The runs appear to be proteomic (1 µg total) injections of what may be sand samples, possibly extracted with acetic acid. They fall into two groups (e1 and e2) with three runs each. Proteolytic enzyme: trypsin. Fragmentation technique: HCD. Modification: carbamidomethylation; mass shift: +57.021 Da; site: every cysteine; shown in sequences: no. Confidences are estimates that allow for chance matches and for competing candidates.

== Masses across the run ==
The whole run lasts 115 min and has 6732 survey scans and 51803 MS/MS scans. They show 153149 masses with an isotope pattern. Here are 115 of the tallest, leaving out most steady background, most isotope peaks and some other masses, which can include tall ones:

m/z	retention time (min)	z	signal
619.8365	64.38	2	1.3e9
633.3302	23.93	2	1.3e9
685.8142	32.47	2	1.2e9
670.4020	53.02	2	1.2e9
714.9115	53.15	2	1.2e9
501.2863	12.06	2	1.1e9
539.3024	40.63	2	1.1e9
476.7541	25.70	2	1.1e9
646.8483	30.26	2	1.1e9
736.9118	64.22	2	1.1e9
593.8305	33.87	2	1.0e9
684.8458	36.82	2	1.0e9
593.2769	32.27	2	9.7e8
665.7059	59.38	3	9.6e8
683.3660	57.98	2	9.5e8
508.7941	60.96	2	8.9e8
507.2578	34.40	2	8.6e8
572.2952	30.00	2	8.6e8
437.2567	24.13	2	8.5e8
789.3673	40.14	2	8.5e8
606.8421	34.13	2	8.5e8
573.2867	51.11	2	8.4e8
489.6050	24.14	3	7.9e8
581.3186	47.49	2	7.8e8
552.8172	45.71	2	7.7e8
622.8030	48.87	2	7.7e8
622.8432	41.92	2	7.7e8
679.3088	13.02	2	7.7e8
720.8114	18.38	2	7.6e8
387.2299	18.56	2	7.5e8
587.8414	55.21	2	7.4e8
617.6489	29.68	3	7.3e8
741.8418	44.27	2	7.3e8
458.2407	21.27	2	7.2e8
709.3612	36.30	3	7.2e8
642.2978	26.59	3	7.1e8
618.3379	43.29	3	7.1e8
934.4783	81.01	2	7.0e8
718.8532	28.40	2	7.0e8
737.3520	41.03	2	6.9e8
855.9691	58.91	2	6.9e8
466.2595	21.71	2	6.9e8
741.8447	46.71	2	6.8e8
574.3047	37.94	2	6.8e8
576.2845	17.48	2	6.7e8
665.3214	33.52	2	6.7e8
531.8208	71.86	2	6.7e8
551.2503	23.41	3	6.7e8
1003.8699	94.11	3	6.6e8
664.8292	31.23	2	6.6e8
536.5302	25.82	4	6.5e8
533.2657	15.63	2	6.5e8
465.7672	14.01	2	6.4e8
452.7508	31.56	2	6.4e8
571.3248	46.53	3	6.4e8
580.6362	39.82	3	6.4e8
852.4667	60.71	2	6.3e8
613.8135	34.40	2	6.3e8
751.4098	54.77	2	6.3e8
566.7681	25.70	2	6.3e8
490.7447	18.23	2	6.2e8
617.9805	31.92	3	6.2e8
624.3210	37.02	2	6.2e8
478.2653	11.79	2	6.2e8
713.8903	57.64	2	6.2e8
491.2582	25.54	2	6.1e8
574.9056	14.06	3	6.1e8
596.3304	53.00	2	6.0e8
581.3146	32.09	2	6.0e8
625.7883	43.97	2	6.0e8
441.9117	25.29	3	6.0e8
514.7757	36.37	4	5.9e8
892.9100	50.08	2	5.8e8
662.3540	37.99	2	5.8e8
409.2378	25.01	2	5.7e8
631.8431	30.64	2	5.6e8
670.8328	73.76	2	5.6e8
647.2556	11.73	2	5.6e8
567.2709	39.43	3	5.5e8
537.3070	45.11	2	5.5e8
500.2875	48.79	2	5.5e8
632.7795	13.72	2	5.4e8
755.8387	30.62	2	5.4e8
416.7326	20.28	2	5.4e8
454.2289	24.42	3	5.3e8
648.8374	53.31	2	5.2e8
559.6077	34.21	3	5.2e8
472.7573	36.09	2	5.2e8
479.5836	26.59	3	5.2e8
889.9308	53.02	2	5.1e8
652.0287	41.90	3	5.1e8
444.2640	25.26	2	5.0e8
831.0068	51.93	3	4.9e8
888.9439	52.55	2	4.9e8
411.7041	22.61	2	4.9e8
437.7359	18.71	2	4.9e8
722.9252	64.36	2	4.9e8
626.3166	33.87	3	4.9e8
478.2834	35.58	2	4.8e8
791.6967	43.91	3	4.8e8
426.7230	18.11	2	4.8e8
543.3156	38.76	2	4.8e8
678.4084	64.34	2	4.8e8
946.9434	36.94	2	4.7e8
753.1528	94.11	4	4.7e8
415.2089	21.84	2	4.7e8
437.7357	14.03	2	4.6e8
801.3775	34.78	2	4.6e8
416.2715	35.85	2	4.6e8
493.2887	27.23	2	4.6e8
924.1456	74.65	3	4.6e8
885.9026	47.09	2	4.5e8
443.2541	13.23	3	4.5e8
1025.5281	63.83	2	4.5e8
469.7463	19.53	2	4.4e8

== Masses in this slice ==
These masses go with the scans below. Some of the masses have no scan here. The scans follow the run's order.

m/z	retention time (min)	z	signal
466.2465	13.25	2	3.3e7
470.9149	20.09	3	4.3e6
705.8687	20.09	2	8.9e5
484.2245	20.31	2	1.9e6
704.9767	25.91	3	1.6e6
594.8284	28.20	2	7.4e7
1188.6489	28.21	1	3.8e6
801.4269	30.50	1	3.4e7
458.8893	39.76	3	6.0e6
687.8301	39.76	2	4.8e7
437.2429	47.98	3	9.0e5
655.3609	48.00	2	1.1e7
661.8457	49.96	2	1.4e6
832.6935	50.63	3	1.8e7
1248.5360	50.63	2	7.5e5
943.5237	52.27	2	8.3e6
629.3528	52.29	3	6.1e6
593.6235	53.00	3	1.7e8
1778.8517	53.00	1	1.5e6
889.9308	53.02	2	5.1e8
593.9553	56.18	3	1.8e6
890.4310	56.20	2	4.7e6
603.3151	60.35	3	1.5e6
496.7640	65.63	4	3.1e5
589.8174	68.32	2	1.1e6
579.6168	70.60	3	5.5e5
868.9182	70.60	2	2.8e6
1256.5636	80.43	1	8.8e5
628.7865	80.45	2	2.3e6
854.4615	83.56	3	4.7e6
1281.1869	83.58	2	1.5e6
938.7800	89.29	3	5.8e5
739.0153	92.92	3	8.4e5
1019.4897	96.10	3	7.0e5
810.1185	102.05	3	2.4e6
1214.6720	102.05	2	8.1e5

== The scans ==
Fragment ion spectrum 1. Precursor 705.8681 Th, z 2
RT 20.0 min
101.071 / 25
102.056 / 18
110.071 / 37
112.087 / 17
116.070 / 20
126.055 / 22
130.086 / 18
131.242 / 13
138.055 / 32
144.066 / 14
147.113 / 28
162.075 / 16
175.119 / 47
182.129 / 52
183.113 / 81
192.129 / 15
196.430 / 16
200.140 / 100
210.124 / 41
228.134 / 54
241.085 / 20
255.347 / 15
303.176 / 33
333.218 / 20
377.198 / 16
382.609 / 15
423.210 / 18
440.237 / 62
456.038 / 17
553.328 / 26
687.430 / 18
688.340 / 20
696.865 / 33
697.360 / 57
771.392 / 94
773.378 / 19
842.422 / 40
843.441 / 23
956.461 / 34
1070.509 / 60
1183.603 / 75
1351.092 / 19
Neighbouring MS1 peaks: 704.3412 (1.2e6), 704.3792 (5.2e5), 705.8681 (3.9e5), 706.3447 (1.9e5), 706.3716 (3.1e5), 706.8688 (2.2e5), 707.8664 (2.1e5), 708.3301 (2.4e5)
Fragment matches: 101.071 a(1), 110.071 H immonium, 112.087 R-17 immonium, 175.119 y(1), 200.140 a(2), 210.124 b(2)-18, 228.134 b(2), 303.176 y(2), 377.198 y(6)-18^2, 423.210 y(3)-17, 440.237 y(3), 553.328 y(4), 696.865 parent-18^2, 697.360 parent-17^2, 771.392 y(6), 842.422 y(7), 956.461 y(8), 1070.509 y(9), 1183.603 y(10)
Interpretation: QVLNNASMIHQR
Posterior probability: 99%
Competing matches: none found

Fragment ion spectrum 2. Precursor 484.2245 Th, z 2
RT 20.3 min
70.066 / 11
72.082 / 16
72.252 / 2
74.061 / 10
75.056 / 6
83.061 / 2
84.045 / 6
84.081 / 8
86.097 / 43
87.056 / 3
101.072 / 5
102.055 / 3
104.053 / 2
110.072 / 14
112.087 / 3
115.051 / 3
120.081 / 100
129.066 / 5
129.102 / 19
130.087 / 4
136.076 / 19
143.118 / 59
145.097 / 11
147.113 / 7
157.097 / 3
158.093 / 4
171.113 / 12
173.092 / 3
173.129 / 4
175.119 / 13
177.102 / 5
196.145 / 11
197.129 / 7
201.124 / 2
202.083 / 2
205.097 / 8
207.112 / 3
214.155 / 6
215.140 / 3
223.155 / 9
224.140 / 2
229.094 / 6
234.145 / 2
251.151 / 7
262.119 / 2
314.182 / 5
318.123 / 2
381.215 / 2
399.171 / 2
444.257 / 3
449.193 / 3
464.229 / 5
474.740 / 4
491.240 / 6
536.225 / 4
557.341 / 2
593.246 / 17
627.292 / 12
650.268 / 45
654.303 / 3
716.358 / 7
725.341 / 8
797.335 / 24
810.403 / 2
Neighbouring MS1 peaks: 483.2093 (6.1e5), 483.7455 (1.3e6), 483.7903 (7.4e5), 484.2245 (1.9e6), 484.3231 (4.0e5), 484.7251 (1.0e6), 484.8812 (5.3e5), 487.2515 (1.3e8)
Fragment matches: 86.097 L/I immonium, 87.056 N immonium, 112.087 R-17 immonium, 115.051 int(GG), 120.081 F immonium, 143.118 a(2), 158.093 y(1)-17, 171.113 b(2), 175.119 y(1), 177.102 int(FG-28), 202.083 int(SN), 205.097 int(FG), 262.119 int(FGG), 318.123 y(2)-17, 399.171 y(7)^2, 449.193 y(3), 536.225 y(4), 593.246 y(5), 650.268 y(6), 797.335 y(7)
Interpretation: GIFGGSNCR
Posterior probability: 99%
Competing matches: none found

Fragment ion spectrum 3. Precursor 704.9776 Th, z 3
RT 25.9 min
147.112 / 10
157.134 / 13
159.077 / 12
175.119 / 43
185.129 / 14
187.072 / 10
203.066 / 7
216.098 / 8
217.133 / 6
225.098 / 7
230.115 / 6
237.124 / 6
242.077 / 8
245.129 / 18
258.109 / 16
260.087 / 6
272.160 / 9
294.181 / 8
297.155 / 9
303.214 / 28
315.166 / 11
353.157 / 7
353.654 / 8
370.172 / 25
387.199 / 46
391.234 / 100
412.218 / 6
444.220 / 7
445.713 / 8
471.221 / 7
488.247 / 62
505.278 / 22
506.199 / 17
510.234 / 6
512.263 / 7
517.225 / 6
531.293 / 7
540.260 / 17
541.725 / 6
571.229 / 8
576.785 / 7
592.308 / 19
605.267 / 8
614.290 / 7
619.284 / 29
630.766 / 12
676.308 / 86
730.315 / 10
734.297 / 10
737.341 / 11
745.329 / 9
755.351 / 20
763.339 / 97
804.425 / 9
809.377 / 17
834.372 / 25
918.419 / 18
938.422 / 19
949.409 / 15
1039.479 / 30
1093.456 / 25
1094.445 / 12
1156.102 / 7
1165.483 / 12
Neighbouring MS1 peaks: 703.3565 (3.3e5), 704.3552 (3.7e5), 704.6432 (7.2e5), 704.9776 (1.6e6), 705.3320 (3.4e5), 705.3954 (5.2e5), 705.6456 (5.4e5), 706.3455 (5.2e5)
Fragment matches: 157.134 a(2), 159.077 int(AS), 175.119 y(1), 185.129 b(2), 187.072 int(DA), 203.066 int(SD), 216.098 int(SQ), 225.098 int(HS), 242.077 int(GSD-18), 260.087 int(GSD), 272.160 b(3), 353.157 int(HSQ), 370.172 y(3)-17, 387.199 y(3), 471.221 y(4)-17, 488.247 y(4), 510.234 b(9)^2, 512.263 a(5), 540.260 b(5), 619.284 y(5), 630.766 b(12)-18^2, 676.308 y(6), 737.341 b(7)-18, 745.329 y(7)-18, 755.351 b(7), 763.339 y(7), 834.372 y(8), 918.419 b(8), 949.409 y(9), 1093.456 y(11)
Interpretation: LASMHSQYTGSDASGMTPDR picked at isotope +1
Posterior probability: 99%
Competing matches: none found

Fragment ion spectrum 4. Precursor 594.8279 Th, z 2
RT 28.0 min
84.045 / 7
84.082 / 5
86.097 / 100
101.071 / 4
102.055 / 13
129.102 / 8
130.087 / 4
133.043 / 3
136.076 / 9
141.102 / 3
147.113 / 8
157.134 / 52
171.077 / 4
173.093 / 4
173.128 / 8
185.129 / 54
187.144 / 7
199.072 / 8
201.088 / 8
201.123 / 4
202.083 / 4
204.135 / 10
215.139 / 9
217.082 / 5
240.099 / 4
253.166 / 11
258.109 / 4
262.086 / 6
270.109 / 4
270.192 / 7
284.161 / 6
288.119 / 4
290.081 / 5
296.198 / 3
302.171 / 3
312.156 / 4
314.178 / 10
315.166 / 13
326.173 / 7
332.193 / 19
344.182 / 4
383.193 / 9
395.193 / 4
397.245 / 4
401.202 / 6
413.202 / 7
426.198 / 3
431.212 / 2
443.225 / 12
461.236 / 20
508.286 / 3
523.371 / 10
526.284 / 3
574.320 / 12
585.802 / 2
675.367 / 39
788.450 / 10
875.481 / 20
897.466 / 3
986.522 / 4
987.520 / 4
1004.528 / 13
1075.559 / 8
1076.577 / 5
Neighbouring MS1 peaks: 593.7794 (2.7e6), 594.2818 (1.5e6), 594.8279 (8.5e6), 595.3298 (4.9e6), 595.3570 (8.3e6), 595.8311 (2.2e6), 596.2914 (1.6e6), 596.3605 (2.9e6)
Fragment matches: 84.045 E-18 immonium, 84.082 K-17 immonium, 86.097 L/I immonium, 101.071 Q immonium, 102.055 E immonium, 129.102 y(1)-18, 130.087 y(1)-17, 147.113 y(1), 157.134 a(2), 173.093 int(AE-28), 173.128 int(SI-28), 185.129 b(2), 187.144 int(IT-28), 199.072 int(ES-18), 201.088 int(AE), 201.123 int(SI), 204.135 y(2), 215.139 int(IT), 217.082 int(ES), 240.099 int(EQ-18), 258.109 int(EQ), 270.109 int(AES-18), 284.161 int(SIT-18), 288.119 int(AES), 302.171 int(SIT), 315.166 y(3)-17, 326.173 int(TIE-18), 332.193 y(3), 344.182 int(TIE), 383.193 b(4)-18, 401.202 b(4), 431.212 int(ESIT), 443.225 y(4)-18, 461.236 y(4), 574.320 y(5), 675.367 y(6), 788.450 y(7), 875.481 y(8), 986.522 y(9)-18, 987.520 y(9)-18 M+1, 1004.528 y(9), 1075.559 y(10)
Interpretation: LAESITIEQGK
Posterior probability: 99%
Competing matches: none found

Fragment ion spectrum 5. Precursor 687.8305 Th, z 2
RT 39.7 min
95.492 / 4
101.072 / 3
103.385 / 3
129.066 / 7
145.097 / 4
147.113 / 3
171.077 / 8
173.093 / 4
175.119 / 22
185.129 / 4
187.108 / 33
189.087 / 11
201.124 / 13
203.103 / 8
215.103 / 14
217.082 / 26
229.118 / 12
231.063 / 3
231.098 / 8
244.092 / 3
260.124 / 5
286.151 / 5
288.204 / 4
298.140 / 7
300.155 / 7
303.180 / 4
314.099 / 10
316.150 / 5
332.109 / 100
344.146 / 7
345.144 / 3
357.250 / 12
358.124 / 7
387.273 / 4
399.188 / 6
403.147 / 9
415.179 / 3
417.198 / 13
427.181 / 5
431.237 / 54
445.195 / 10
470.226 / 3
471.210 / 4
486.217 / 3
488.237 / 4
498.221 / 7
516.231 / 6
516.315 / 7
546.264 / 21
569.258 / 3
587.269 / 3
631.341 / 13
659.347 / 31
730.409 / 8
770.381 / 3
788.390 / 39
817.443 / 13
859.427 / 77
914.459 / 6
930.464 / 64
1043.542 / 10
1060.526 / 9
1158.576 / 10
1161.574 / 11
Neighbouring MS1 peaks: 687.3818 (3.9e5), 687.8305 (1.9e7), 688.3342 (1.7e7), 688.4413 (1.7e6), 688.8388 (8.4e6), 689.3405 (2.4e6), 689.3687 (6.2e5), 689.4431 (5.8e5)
Fragment matches: 101.072 Q immonium, 129.066 int(GA), 175.119 y(1), 185.129 int(LA), 189.087 a(2), 201.124 int(DL-28), 217.082 b(2), 229.118 int(DL), 231.063 int(DD), 244.092 int(DGA), 286.151 y(2)-17, 300.155 int(DLA), 303.180 y(2), 314.099 b(3)-18, 332.109 b(3), 344.146 int(DDL), 415.179 int(DDLA), 417.198 a(4), 427.181 b(4)-18, 431.237 y(4), 445.195 b(4), 488.237 a(5), 498.221 b(5)-18, 516.231 b(5), 546.264 y(5), 569.258 b(6)-18, 587.269 b(6), 659.347 y(6), 770.381 y(7)-18, 788.390 y(7), 859.427 y(8), 930.464 y(9), 1043.542 y(10), 1158.576 y(11)
Interpretation: TDDLAAELDGAQR
Posterior probability: 99%
Competing matches: none found
Looks chimeric with: DVTENSVDEVIR/2 at m/z 688.34, with 215.103 b(2), 288.204 y(2), 316.150 b(3), 387.273 y(3), 516.315 y(4), 631.341 y(5), 730.409 y(6), 817.443 y(7), 1060.526 y(9), 1161.574 y(10)

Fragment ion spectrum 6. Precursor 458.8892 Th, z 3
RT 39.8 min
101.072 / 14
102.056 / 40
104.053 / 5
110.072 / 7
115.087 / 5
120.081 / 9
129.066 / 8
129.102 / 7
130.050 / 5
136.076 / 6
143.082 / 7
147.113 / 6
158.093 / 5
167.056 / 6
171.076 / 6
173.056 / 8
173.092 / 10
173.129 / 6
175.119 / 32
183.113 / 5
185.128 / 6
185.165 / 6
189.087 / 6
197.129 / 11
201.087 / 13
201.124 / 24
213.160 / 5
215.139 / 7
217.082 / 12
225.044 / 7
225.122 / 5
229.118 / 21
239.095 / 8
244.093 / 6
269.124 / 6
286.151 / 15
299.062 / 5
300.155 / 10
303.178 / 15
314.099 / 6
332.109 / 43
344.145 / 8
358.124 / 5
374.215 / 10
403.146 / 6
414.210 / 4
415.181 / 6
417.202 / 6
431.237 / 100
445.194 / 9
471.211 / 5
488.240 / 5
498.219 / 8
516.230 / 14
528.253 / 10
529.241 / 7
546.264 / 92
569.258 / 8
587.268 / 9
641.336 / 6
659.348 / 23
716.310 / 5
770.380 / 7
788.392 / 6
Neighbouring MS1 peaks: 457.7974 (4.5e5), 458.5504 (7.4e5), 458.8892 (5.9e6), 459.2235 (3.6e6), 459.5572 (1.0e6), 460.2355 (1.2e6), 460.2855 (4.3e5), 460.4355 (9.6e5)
Same neutral mass as scan 5, in a different charge state and at about the same time. Shared peaks include scan 5's b(5), b(6), y(1), y(2), y(4), y(5), y(6) and y(7).
Fragment matches: 101.072 Q immonium, 102.056 E immonium, 115.087 int(AA-28), 129.066 int(GA), 143.082 int(AA), 158.093 y(1)-17, 173.056 int(DG), 173.092 int(AE-28), 175.119 y(1), 185.128 int(LA), 189.087 a(2), 201.087 int(AE), 201.124 int(DL-28), 217.082 b(2), 229.118 int(DL), 244.093 int(DGA), 286.151 y(2)-17, 300.155 int(DLA), 303.178 y(2), 314.099 b(3)-18, 332.109 b(3), 344.145 int(DDL), 374.215 y(3), 414.210 y(4)-17, 415.181 int(DDLA), 417.202 a(4), 431.237 y(4), 445.194 b(4), 498.219 b(5)-18, 516.230 b(5), 528.253 y(5)-18, 529.241 y(5)-17, 546.264 y(5), 569.258 b(6)-18, 587.268 b(6), 641.336 y(6)-18, 659.348 y(6), 716.310 b(7), 770.380 y(7)-18, 788.392 y(7)
Interpretation: TDDLAAELDGAQR
Posterior probability: 99%
Competing matches: none found

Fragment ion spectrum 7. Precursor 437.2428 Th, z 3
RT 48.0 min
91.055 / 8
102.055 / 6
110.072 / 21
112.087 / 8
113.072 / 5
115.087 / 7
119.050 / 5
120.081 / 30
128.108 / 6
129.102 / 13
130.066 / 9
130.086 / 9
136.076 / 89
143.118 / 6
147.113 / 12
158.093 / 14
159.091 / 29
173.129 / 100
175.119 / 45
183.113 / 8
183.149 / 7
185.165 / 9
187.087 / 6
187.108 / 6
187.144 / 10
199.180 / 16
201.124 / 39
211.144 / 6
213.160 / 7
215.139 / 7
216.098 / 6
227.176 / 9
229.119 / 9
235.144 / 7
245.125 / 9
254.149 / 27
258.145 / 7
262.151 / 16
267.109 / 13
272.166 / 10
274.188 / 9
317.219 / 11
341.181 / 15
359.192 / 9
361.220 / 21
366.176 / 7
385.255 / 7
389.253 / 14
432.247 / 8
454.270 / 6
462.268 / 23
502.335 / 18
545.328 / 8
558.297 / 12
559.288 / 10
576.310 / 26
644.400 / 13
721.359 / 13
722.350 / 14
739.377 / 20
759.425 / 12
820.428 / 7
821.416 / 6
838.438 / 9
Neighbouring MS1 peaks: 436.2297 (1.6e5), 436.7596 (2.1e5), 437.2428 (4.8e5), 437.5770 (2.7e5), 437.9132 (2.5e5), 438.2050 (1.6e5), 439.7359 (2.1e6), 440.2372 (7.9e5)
Fragment matches: 112.087 R-17 immonium, 136.076 Y immonium, 158.093 y(1)-17, 173.129 a(2), 175.119 y(1), 183.113 b(2)-18, 185.165 int(IV-28), 187.108 int(VS), 187.144 int(TI-28), 201.124 b(2), 213.160 int(IV), 215.139 int(TI), 216.098 int(NT), 245.125 y(2)-17, 258.145 b(3), 262.151 y(2), 341.181 b(4)-18, 359.192 b(4), 361.220 y(3), 454.270 b(5)-18, 462.268 y(4), 558.297 y(5)-18, 559.288 y(5)-17, 576.310 y(5), 721.359 y(6)-18, 722.350 y(6)-17, 739.377 y(6), 820.428 y(7)-18, 821.416 y(7)-17, 838.438 y(7)
Interpretation: SLGTIVYNTVSR
Posterior probability: 99%
Competing matches: none found

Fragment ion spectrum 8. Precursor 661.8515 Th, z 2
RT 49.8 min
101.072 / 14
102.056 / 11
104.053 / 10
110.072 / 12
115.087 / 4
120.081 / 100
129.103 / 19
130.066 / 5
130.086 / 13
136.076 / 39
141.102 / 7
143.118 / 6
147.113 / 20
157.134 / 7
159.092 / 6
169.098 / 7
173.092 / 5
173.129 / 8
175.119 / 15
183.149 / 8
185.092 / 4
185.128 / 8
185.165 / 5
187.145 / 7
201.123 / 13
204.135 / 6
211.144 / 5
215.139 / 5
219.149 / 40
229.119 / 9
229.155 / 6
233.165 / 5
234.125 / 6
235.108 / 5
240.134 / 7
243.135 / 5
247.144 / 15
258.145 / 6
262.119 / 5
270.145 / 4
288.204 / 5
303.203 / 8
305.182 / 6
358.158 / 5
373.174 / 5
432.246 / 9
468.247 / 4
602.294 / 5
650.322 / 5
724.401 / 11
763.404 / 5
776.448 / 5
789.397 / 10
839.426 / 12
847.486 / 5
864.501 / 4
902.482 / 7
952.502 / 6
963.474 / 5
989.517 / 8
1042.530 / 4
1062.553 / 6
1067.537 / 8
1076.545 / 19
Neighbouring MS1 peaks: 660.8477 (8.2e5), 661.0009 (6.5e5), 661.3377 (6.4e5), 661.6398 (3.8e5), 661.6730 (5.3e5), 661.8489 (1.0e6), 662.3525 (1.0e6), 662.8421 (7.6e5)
Fragment matches: 102.056 E immonium, 120.081 F immonium, 129.103 y(1)-18, 130.086 y(1)-17, 147.113 y(1), 219.149 a(2), 229.155 y(2)-17, 247.144 b(2), 303.203 y(3), 358.158 int(LED), 432.246 y(4), 789.397 y(7), 902.482 y(8), 989.517 y(9), 1076.545 y(10)
Interpretation: VFSSLEDIEGVK
Posterior probability: 90%
Competing matches: none found

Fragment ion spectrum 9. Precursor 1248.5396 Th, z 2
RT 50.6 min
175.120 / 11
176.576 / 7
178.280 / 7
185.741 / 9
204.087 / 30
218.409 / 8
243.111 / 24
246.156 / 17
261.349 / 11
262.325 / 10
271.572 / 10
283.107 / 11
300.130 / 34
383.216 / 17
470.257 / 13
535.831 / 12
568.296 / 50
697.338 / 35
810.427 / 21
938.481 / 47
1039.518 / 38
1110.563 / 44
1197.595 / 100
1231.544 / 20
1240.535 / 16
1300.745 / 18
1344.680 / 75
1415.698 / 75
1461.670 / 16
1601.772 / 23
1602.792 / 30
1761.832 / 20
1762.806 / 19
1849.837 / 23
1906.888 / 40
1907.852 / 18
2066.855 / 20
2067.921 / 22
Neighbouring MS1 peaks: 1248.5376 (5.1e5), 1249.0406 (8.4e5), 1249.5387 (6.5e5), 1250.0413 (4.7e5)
Fragment matches: 175.120 y(1), 243.111 b(2), 246.156 y(2), 283.107 b(3)-17, 300.130 b(3), 383.216 y(3), 568.296 y(5), 697.338 y(6), 810.427 y(7), 938.481 y(9), 1039.518 y(10), 1110.563 y(11), 1197.595 y(12), 1344.680 y(13), 1415.698 y(14), 1601.772 y(15), 1761.832 y(16)
Interpretation: NQGMCGSCWAFSATGALEGQHAR
Posterior probability: 99%
Competing matches: none found

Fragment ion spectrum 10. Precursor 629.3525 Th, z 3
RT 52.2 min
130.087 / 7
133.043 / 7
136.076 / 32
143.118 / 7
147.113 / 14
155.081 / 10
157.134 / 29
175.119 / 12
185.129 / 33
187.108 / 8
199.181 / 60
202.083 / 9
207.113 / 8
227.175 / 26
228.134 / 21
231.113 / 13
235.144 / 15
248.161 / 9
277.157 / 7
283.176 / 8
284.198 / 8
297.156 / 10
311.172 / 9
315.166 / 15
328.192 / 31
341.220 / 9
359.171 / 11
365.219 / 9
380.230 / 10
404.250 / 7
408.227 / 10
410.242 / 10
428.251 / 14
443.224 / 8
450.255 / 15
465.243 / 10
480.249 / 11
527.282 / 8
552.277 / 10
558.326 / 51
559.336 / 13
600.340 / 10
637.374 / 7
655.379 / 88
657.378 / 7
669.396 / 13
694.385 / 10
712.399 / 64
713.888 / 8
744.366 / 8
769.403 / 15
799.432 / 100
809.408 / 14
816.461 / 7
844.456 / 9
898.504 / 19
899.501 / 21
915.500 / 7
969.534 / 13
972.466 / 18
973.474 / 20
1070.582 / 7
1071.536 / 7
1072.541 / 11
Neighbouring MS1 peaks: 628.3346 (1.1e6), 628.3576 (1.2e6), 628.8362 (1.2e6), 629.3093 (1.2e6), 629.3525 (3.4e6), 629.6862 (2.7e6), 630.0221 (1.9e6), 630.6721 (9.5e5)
Fragment matches: 130.087 y(1)-17, 147.113 y(1), 155.081 int(GP), 187.108 int(VS), 199.181 a(2), 202.083 int(NS), 227.175 b(2), 228.134 int(IN), 248.161 y(2), 297.156 int(INS-18), 311.172 int(PGGV), 315.166 int(INS), 328.192 y(7)^2, 341.220 b(3), 404.250 y(4), 408.227 int(PPGGV), 410.242 b(4)-18, 428.251 b(4), 443.224 int(NSLQ), 527.282 y(12)-17^2, 558.326 y(6), 637.374 y(7)-18, 655.379 y(7), 669.396 b(6), 694.385 y(8)-18, 712.399 y(8), 799.432 y(9), 816.461 b(7), 898.504 y(10), 899.501 b(8)-18, 969.534 y(11), 1070.582 y(12)
Interpretation: LINSLQFTAVSGPPGGVTK
Posterior probability: 99%
Competing matches: none found

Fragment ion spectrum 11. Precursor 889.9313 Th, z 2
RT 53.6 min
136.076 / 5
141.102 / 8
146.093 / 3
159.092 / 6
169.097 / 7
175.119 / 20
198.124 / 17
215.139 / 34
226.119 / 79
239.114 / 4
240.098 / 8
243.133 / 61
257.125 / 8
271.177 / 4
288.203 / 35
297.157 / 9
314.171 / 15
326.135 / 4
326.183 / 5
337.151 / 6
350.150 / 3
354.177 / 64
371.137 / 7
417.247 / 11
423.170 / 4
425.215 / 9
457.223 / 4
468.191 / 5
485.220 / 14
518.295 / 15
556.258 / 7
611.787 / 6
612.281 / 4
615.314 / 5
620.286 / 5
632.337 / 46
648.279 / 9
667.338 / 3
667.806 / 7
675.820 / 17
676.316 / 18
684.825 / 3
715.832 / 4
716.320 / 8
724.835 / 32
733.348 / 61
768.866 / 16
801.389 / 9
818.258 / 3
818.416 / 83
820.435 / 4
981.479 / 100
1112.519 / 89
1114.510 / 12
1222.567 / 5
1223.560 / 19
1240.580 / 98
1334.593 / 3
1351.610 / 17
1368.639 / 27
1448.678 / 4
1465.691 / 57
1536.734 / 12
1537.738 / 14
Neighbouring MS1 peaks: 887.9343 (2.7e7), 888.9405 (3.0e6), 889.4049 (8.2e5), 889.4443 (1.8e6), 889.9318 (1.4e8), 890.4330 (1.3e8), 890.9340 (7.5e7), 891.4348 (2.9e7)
Fragment matches: 136.076 Y immonium, 141.102 int(AP-28), 159.092 W immonium, 169.097 int(AP), 175.119 y(1), 198.124 int(PQ-28), 215.139 a(2), 226.119 int(PQ), 243.133 b(2), 257.125 int(QQ), 271.177 y(2)-17, 288.203 y(2), 297.157 int(APQ), 314.171 b(3), 350.150 int(YW), 354.177 int(PQQ), 417.247 y(3), 423.170 int(QMY), 425.215 int(APQQ), 485.220 int(PQQM), 518.295 y(4), 611.787 y(9)-18^2, 612.281 y(9)-17^2, 615.314 y(5)-17, 632.337 y(5), 648.279 int(PQQMY), 667.338 b(6), 675.820 y(10)-18^2, 676.316 y(10)-17^2, 684.825 y(10)^2, 724.835 y(11)-17^2, 733.348 y(11)^2, 768.866 y(12)^2, 801.389 y(6)-17, 818.416 y(6), 981.479 y(7), 1112.519 y(8), 1222.567 y(9)-18, 1223.560 y(9)-17, 1240.580 y(9), 1351.610 y(10)-17, 1368.639 y(10), 1465.691 y(11), 1536.734 y(12), 1537.738 y(12) M+1
Interpretation: LEAPQQMYWNTELR
Posterior probability: 99%
Competing matches: none found

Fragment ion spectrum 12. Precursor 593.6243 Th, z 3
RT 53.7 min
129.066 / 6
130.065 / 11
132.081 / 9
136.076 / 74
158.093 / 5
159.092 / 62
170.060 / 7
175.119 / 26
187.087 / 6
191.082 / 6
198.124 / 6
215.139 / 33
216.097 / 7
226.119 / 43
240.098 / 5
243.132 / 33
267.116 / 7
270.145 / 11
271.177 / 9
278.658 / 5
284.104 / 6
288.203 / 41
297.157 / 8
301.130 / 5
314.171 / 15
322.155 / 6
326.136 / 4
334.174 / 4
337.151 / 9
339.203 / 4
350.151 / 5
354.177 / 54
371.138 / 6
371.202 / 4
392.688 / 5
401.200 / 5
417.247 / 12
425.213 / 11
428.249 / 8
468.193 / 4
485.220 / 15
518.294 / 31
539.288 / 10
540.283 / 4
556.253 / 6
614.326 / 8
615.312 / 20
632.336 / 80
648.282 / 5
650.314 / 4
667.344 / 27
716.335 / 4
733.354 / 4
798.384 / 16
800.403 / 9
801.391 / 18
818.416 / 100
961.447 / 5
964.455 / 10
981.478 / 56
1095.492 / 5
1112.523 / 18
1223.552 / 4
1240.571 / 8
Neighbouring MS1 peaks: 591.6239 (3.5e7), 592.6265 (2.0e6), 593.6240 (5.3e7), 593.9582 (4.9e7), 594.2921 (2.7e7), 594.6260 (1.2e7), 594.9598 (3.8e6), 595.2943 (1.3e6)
The same neutral mass as scan 11, in a different charge state and at about the same time. Shared peaks include scan 11's y(3), y(4), y(5), y(6), y(7), y(8), y(9) and y(11)^2.
Fragment matches: 136.076 Y immonium, 158.093 y(1)-17, 159.092 W immonium, 175.119 y(1), 198.124 int(PQ-28), 215.139 a(2), 216.097 int(NT), 226.119 int(PQ), 243.132 b(2), 271.177 y(2)-17, 288.203 y(2), 297.157 int(APQ), 301.130 int(WN), 314.171 b(3), 322.155 int(YW-28), 350.151 int(YW), 354.177 int(PQQ), 401.200 y(6)-17^2, 417.247 y(3), 425.213 int(APQQ), 485.220 int(PQQM), 518.294 y(4), 539.288 b(5), 614.326 y(5)-18, 615.312 y(5)-17, 632.336 y(5), 648.282 int(PQQMY), 650.314 b(6)-17, 667.344 b(6), 733.354 y(11)^2, 798.384 b(7), 800.403 y(6)-18, 801.391 y(6)-17, 818.416 y(6), 961.447 b(8), 964.455 y(7)-17, 981.478 y(7), 1095.492 y(8)-17, 1112.523 y(8), 1223.552 y(9)-17, 1240.571 y(9)
Interpretation: LEAPQQMYWNTELR
Posterior probability: 99%
Competing matches: none found

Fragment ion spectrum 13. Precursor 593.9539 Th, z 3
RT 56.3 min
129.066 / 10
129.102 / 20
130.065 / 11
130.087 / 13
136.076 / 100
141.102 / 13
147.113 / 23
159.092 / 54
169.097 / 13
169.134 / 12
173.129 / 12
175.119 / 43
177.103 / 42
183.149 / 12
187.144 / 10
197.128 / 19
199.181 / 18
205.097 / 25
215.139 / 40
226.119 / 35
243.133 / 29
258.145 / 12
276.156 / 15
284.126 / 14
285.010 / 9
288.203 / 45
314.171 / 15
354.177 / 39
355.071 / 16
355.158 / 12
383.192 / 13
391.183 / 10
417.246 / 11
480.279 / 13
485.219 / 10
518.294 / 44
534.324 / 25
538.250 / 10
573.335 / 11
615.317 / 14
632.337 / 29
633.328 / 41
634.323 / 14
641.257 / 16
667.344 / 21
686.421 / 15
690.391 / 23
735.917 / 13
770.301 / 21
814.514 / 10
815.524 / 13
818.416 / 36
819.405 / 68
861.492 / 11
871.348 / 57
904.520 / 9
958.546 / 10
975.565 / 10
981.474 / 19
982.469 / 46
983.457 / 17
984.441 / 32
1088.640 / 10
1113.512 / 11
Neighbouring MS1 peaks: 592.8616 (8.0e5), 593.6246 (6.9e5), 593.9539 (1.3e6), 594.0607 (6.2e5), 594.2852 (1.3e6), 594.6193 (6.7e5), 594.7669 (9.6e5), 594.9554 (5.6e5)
Relative to scan 12, the neutral mass is about 0.99 Da heavier. Shared peaks include scan 12's b(2), b(3), b(6), y(1), y(2), y(3) and y(4). Shifted by that mass: that scan's y(5) to 633.328, y(6) to 819.405, y(7) to 982.469, y(8) to 1113.512.
Fragment matches: 136.076 Y immonium, 141.102 int(AP-28), 159.092 W immonium, 169.097 int(AP), 175.119 y(1), 215.139 a(2), 226.119 int(PQ), 243.133 b(2), 288.203 y(2), 314.171 b(3), 354.177 int(PQQ), 417.246 y(3), 485.219 int(PQQM), 518.294 y(4), 615.317 y(5)-18, 633.328 y(5), 667.344 b(6), 819.405 y(6), 982.469 y(7), 1113.512 y(8)
Interpretation: LEAPQQMYWN[Deamidated]TELR
Posterior probability: 95%
Competing matches: none found

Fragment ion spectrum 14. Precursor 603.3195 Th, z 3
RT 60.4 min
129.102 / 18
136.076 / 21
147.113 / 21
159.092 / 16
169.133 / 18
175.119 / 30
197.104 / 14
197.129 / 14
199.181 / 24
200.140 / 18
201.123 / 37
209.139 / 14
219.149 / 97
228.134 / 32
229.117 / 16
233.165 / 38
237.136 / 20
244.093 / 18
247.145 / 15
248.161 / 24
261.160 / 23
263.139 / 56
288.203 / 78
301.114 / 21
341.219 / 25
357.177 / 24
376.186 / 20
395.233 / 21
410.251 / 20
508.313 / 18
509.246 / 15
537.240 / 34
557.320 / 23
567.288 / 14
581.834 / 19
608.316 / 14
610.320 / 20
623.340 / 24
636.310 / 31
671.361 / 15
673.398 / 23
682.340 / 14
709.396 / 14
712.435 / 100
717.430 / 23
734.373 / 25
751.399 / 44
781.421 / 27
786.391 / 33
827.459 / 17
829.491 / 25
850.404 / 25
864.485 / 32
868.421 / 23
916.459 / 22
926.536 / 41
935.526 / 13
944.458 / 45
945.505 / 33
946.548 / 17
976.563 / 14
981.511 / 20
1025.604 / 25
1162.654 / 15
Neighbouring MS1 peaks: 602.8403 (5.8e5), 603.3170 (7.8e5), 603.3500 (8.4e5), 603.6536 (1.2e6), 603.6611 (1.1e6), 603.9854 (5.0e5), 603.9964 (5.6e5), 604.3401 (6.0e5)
Fragment matches: 129.102 y(1)-18, 147.113 y(1), 197.104 b(2)-17, 248.161 y(2), 357.177 int(IQD), 376.186 int(DLF), 395.233 y(3), 410.251 b(4), 508.313 y(4), 557.320 b(5), 623.340 y(5), 671.361 b(6), 734.373 y(6)-17, 751.399 y(6), 786.391 b(7), 864.485 y(7), 916.459 a(9), 935.526 y(8), 944.458 b(9)
Interpretation: GRPVFNDSAIQDLFTK
Posterior probability: 99%
Competing matches: none found

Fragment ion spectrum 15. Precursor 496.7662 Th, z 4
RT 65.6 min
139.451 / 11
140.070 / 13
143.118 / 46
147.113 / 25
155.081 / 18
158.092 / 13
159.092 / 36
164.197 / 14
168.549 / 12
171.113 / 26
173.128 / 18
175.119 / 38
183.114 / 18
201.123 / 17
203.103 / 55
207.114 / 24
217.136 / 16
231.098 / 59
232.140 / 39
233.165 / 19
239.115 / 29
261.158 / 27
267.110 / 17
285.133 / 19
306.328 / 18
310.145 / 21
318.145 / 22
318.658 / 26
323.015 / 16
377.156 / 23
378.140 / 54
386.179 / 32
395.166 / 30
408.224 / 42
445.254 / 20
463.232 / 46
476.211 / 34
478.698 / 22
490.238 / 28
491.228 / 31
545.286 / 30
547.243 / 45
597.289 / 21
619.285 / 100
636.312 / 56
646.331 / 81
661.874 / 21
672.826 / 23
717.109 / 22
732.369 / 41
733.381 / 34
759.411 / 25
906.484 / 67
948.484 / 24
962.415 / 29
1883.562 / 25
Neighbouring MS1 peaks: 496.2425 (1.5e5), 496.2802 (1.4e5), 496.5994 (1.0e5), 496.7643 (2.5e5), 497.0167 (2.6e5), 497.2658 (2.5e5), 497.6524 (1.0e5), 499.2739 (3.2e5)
Fragment matches: 147.113 y(1), 173.128 int(VT-28), 183.114 int(VT-18), 201.123 int(VT), 203.103 int(TE-28), 231.098 int(TE), 239.115 int(TH), 261.158 y(2), 267.110 int(EH), 285.133 int(HF), 310.145 b(5)-17^2, 318.658 b(5)^2, 377.156 b(3)-18, 378.140 b(3)-17, 386.179 int(THF), 395.166 b(3), 408.224 y(3), 490.238 b(4)-18, 491.228 b(4)-17, 545.286 y(4), 619.285 b(5)-17, 636.312 b(5), 646.331 y(5), 732.369 b(6)-17, 759.411 y(6), 906.484 y(7)
Interpretation: QEHIQLVTEFLTHFNK
Posterior probability: 99%
Competing matches: none found

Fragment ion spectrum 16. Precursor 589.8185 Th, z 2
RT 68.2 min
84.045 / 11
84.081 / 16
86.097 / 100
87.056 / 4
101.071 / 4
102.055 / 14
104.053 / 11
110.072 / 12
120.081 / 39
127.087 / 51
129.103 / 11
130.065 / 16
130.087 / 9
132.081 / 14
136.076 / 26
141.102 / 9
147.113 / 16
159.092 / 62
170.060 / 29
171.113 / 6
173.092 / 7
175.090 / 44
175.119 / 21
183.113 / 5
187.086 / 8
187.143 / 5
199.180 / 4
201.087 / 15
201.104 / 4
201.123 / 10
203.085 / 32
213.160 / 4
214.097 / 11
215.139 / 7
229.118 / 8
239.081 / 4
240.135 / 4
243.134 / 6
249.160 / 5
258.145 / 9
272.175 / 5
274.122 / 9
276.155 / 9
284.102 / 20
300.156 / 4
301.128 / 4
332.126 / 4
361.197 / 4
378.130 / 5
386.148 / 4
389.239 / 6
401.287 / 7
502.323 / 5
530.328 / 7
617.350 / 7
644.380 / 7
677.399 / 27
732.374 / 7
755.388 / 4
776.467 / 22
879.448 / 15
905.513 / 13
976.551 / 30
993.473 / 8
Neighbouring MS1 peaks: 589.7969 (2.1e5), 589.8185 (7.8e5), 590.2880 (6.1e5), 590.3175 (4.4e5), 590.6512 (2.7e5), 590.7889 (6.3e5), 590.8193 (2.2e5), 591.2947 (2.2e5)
Fragment matches: 84.045 E-18 immonium, 86.097 L/I immonium, 102.055 E immonium, 104.053 M immonium, 120.081 F immonium, 175.090 a(2), 175.119 y(1), 203.085 b(2), 274.122 b(3), 300.156 int(AEV), 332.126 int(MAE), 401.287 y(3), 530.328 y(4), 677.399 y(5), 776.467 y(6), 905.513 y(7), 976.551 y(8)
Interpretation: AMAEVFELLR
Posterior probability: 99%
Competing matches: none found
Looks chimeric with: WNFDDLLEK/2 at m/z 590.29, with 147.113 y(1), 276.155 y(2), 301.128 b(2), 389.239 y(3), 502.323 y(4), 617.350 y(5), 732.374 y(6), 879.448 y(7)

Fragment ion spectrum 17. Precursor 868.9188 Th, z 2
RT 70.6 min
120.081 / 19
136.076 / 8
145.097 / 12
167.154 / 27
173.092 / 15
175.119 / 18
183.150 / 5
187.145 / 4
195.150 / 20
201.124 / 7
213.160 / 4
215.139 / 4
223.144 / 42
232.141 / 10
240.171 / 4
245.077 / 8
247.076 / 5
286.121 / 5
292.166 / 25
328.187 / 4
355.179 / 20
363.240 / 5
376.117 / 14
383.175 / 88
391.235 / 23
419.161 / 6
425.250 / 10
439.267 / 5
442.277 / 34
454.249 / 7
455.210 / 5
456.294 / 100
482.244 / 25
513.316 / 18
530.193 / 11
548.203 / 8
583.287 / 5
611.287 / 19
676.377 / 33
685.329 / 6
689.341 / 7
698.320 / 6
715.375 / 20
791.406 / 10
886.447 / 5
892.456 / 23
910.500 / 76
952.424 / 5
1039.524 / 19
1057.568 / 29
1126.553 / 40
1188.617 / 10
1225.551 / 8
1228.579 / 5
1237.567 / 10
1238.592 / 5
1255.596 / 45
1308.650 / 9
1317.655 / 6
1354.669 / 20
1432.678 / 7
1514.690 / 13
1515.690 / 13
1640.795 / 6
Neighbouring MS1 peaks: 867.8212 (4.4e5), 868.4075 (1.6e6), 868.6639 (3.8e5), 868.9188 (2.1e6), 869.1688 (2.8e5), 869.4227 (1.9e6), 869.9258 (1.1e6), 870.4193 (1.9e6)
Fragment matches: 120.081 F immonium, 145.097 a(2), 173.092 b(2), 175.119 y(1), 286.121 b(3)-18, 376.117 int(MDE), 419.161 b(4), 439.267 y(4)-17, 456.294 y(4), 530.193 b(5)-18, 548.203 b(5), 910.500 y(8), 1057.568 y(9), 1188.617 y(10), 1317.655 y(11), 1432.678 y(12)
Interpretation: TAMDEMFPELDPAIR picked at isotope +1
Posterior probability: 90%
Competing matches: none found

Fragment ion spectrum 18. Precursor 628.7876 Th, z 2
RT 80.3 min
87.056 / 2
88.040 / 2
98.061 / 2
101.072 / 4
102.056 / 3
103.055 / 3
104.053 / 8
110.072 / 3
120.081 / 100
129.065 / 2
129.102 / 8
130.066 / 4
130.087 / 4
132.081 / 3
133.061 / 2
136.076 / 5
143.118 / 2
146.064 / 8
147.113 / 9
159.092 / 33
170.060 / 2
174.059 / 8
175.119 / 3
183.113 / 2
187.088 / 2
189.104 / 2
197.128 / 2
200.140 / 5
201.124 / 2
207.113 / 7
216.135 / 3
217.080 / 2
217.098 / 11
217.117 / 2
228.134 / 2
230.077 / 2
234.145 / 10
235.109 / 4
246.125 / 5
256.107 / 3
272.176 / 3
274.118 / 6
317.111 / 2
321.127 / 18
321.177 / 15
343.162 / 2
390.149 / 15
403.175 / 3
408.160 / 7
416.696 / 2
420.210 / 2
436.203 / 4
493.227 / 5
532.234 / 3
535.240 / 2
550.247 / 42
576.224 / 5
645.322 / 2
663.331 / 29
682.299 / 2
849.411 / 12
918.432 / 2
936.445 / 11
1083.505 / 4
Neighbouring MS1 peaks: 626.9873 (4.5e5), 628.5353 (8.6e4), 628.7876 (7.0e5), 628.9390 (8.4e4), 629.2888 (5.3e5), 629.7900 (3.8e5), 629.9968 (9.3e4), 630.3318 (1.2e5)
Fragment matches: 88.040 D immonium, 104.053 M immonium, 120.081 F immonium, 129.102 y(1)-18, 130.087 y(1)-17, 146.064 a(1), 147.113 y(1), 159.092 W immonium, 174.059 b(1), 207.113 int(FS-28), 216.135 y(2)-18, 217.098 int(FS-18), 217.117 y(2)-17, 228.134 int(LGG), 230.077 int(GGD), 234.145 y(2), 235.109 int(FS), 246.125 int(SW-28), 256.107 int(SW-18), 274.118 int(SW), 317.111 int(GGDS), 321.127 b(2), 321.177 y(3), 343.162 int(LGGD), 390.149 b(3)-18, 408.160 b(3), 416.696 y(8)-17^2, 436.203 y(4), 493.227 y(5), 532.234 y(6)-18, 550.247 y(6), 576.224 b(4)-18, 645.322 y(7)-18, 663.331 y(7), 849.411 y(8), 918.432 y(9)-18, 936.445 y(9), 1083.505 y(10)
Interpretation: [Acetyl]-MFSWLGGDSSK
Posterior probability: 99%
Competing matches: none found

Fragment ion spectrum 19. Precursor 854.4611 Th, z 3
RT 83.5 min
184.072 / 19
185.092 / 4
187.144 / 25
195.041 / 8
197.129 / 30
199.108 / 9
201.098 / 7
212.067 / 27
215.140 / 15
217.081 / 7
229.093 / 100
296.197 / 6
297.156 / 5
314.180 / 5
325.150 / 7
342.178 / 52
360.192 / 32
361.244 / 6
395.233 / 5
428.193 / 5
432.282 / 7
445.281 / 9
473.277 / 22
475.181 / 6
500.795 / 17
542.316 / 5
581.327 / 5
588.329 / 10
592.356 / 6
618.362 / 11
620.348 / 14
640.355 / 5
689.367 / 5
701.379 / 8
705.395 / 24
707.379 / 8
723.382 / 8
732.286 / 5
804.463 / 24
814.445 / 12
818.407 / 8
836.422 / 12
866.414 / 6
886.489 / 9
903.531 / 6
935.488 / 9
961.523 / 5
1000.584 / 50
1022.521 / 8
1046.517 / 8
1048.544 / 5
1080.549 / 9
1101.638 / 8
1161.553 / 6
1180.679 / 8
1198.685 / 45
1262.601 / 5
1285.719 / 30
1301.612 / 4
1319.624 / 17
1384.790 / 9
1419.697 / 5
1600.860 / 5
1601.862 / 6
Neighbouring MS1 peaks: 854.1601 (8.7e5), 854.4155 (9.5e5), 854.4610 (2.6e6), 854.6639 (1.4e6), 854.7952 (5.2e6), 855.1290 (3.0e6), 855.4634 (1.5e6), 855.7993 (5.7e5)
Fragment matches: 185.092 int(SP), 187.144 int(TI-28), 197.129 int(PV), 199.108 int(PT), 201.098 a(2), 212.067 b(2)-17, 215.140 int(TI), 217.081 int(SE), 229.093 b(2), 296.197 int(PVV), 314.180 a(3), 325.150 b(3)-17, 342.178 b(3), 360.192 int(PVY), 361.244 y(3), 432.282 y(4), 473.277 int(IPVY), 500.795 y(9)^2, 542.316 y(10)-18^2, 581.327 int(PTPVVS), 618.362 y(5), 620.348 int(PVYLF), 705.395 y(6), 707.379 int(PVYLFS), 804.463 y(7), 814.445 b(7), 903.531 y(8), 961.523 b(8), 1000.584 y(9), 1048.544 b(9), 1101.638 y(10), 1180.679 y(11)-18, 1198.685 y(11), 1285.719 y(12), 1384.790 y(13), 1600.860 y(15), 1601.862 y(15) M+1
Interpretation: NNIPVYLFSEVSPTPVVSWATIK
Posterior probability: 99%
Competing matches: none found

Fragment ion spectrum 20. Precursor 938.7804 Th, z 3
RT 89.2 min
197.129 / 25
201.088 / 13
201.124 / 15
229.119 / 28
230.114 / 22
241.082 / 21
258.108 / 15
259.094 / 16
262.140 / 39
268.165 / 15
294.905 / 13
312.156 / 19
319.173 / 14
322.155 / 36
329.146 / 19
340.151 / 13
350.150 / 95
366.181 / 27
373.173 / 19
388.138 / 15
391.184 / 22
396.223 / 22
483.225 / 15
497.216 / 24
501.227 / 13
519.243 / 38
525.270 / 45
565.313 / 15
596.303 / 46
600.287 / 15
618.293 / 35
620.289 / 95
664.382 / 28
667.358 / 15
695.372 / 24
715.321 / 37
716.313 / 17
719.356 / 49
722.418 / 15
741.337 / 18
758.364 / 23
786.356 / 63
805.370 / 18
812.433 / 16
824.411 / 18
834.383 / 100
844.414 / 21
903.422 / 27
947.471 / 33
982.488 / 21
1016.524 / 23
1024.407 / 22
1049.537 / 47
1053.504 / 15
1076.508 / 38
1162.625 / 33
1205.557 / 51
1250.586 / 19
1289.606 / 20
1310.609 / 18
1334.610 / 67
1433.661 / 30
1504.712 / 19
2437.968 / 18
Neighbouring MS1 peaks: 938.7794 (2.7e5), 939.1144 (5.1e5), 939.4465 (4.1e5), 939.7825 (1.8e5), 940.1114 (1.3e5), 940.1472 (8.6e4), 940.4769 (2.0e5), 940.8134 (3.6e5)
Fragment matches: 197.129 int(PV), 201.088 int(EA), 201.124 int(VT), 229.119 int(VE), 230.114 int(TQ), 241.082 int(EE-18), 258.108 int(QE), 259.094 int(EE), 262.140 y(2), 268.165 int(APV), 322.155 a(2), 329.146 int(AQE), 350.150 b(2), 366.181 int(FFA), 373.173 y(3)-18, 388.138 int(EEE), 391.184 y(3), 396.223 int(PVAQ), 497.216 b(3), 501.227 y(4)-18, 519.243 y(4), 525.270 int(PVAQE), 596.303 int(PVAQEA), 620.289 y(5), 715.321 b(5), 719.356 y(6), 758.364 a(6), 786.356 b(6), 834.383 y(7), 947.471 y(8), 982.488 b(8), 1053.504 b(9), 1076.508 y(9), 1205.557 y(10), 1310.609 b(11), 1334.610 y(11), 1433.661 y(12), 1504.712 y(13)
Interpretation: YWFFAAPVAQEAVEEELDVTQEDK
Posterior probability: 99%
Competing matches: none found

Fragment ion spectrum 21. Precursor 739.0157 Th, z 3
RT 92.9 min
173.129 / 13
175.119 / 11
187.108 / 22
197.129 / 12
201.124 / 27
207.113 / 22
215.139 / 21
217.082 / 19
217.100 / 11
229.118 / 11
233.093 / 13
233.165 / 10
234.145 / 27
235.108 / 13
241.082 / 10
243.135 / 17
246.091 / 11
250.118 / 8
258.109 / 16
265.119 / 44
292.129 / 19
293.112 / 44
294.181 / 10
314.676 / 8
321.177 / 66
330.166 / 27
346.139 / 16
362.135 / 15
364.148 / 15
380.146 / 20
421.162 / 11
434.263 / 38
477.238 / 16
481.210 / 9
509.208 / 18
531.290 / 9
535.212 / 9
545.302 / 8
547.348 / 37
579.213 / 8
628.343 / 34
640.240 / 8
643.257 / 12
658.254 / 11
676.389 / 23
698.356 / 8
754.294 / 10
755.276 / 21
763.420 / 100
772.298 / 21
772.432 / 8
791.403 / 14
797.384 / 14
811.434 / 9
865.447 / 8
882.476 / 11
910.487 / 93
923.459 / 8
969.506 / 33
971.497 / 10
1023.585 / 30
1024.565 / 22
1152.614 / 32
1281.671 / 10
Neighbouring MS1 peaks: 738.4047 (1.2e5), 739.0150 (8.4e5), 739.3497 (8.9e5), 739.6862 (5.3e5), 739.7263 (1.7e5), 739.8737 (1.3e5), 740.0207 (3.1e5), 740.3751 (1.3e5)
Fragment matches: 173.129 int(LS-28), 201.124 int(LS), 207.113 int(SF-28), 215.139 int(EL-28), 217.082 int(ES), 234.145 y(2), 235.108 int(SF), 243.135 int(EL), 246.091 int(MN), 258.109 int(QE), 265.119 a(2), 292.129 int(YQ), 293.112 b(2), 321.177 y(3), 330.166 int(SEL), 346.139 int(ESF-18), 362.135 b(3)-18, 364.148 int(ESF), 380.146 b(3), 434.263 y(4), 477.238 int(ELFS), 509.208 b(4)-18, 535.212 int(NYQE), 547.348 y(5), 640.240 b(5)-18, 658.254 b(5), 676.389 y(6), 754.294 b(6)-18, 755.276 b(6)-17, 763.420 y(7), 772.298 b(6), 910.487 y(8), 1152.614 y(10)
Interpretation: YESFMNYQELFSELLSSK
Posterior probability: 99%
Competing matches: none found

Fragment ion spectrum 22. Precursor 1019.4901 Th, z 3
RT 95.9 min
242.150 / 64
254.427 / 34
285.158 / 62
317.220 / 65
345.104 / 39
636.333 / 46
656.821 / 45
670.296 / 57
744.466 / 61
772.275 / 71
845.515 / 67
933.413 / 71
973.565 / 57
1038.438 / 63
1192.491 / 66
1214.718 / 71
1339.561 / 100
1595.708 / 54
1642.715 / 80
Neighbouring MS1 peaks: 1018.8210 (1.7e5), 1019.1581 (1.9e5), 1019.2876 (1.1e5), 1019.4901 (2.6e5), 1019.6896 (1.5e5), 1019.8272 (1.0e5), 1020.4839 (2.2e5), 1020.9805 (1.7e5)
Fragment matches: 317.220 y(3), 345.104 b(3), 744.466 y(7), 772.275 b(7), 845.515 y(8), 973.565 y(9), 1214.718 y(11)
Interpretation: DDNDPSQTFEGENFMILQQTSNILLGK picked at isotope +2
Posterior probability: 85%
Competing matches: none found

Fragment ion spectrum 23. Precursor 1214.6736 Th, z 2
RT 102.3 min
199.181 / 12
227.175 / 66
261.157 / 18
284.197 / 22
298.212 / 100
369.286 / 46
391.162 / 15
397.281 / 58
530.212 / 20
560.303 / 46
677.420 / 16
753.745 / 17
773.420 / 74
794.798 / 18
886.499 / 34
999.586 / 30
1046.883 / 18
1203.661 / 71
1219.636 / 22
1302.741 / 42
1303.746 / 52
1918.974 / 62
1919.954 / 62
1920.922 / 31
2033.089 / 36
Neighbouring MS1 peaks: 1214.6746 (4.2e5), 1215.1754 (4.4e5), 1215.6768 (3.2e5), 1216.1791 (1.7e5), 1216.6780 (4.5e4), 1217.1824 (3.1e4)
Fragment matches: 199.181 a(2), 227.175 b(2), 261.157 y(2), 284.197 int(LAV), 298.212 b(3), 369.286 a(4), 397.281 b(4), 560.303 y(5), 773.420 y(8), 886.499 y(9), 999.586 y(10), 1302.741 y(13), 1303.746 y(13) M+1, 1918.974 y(19)
Interpretation: ILAVIGDEDTVVGFLLGGVGELNK
Posterior probability: 90%
Competing matches: none found

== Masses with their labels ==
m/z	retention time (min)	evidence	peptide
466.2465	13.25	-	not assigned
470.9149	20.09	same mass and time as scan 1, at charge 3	QVLNNASMIHQR
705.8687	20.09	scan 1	QVLNNASMIHQR
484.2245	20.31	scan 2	GIFGGSNCR
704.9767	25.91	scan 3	LASMHSQYTGSDASGMTPDR picked at isotope +1
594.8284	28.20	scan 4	LAESITIEQGK
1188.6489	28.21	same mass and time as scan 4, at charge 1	LAESITIEQGK
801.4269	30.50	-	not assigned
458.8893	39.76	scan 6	TDDLAAELDGAQR
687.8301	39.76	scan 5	TDDLAAELDGAQR
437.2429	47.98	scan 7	SLGTIVYNTVSR
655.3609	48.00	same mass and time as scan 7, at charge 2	SLGTIVYNTVSR
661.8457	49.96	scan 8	VFSSLEDIEGVK
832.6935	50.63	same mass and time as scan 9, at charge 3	NQGMCGSCWAFSATGALEGQHAR
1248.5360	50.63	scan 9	NQGMCGSCWAFSATGALEGQHAR
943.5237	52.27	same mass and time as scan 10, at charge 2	LINSLQFTAVSGPPGGVTK
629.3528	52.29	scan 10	LINSLQFTAVSGPPGGVTK
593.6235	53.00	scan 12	LEAPQQMYWNTELR
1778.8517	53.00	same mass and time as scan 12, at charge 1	LEAPQQMYWNTELR
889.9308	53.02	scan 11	LEAPQQMYWNTELR
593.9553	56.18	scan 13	LEAPQQMYWN[Deamidated]TELR
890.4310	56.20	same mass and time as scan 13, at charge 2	LEAPQQMYWN[Deamidated]TELR
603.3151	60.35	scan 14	GRPVFNDSAIQDLFTK
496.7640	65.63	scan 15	QEHIQLVTEFLTHFNK
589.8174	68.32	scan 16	AMAEVFELLR
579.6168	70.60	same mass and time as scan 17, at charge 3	TAMDEMFPELDPAIR picked at isotope +1
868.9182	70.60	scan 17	TAMDEMFPELDPAIR picked at isotope +1
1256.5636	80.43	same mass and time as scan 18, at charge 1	[Acetyl]-MFSWLGGDSSK
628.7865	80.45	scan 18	[Acetyl]-MFSWLGGDSSK
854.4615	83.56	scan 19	NNIPVYLFSEVSPTPVVSWATIK
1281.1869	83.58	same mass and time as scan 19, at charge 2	NNIPVYLFSEVSPTPVVSWATIK
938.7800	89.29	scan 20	YWFFAAPVAQEAVEEELDVTQEDK
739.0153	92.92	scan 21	YESFMNYQELFSELLSSK
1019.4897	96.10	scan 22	DDNDPSQTFEGENFMILQQTSNILLGK picked at isotope +2
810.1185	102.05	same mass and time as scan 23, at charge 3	ILAVIGDEDTVVGFLLGGVGELNK
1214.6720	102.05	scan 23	ILAVIGDEDTVVGFLLGGVGELNK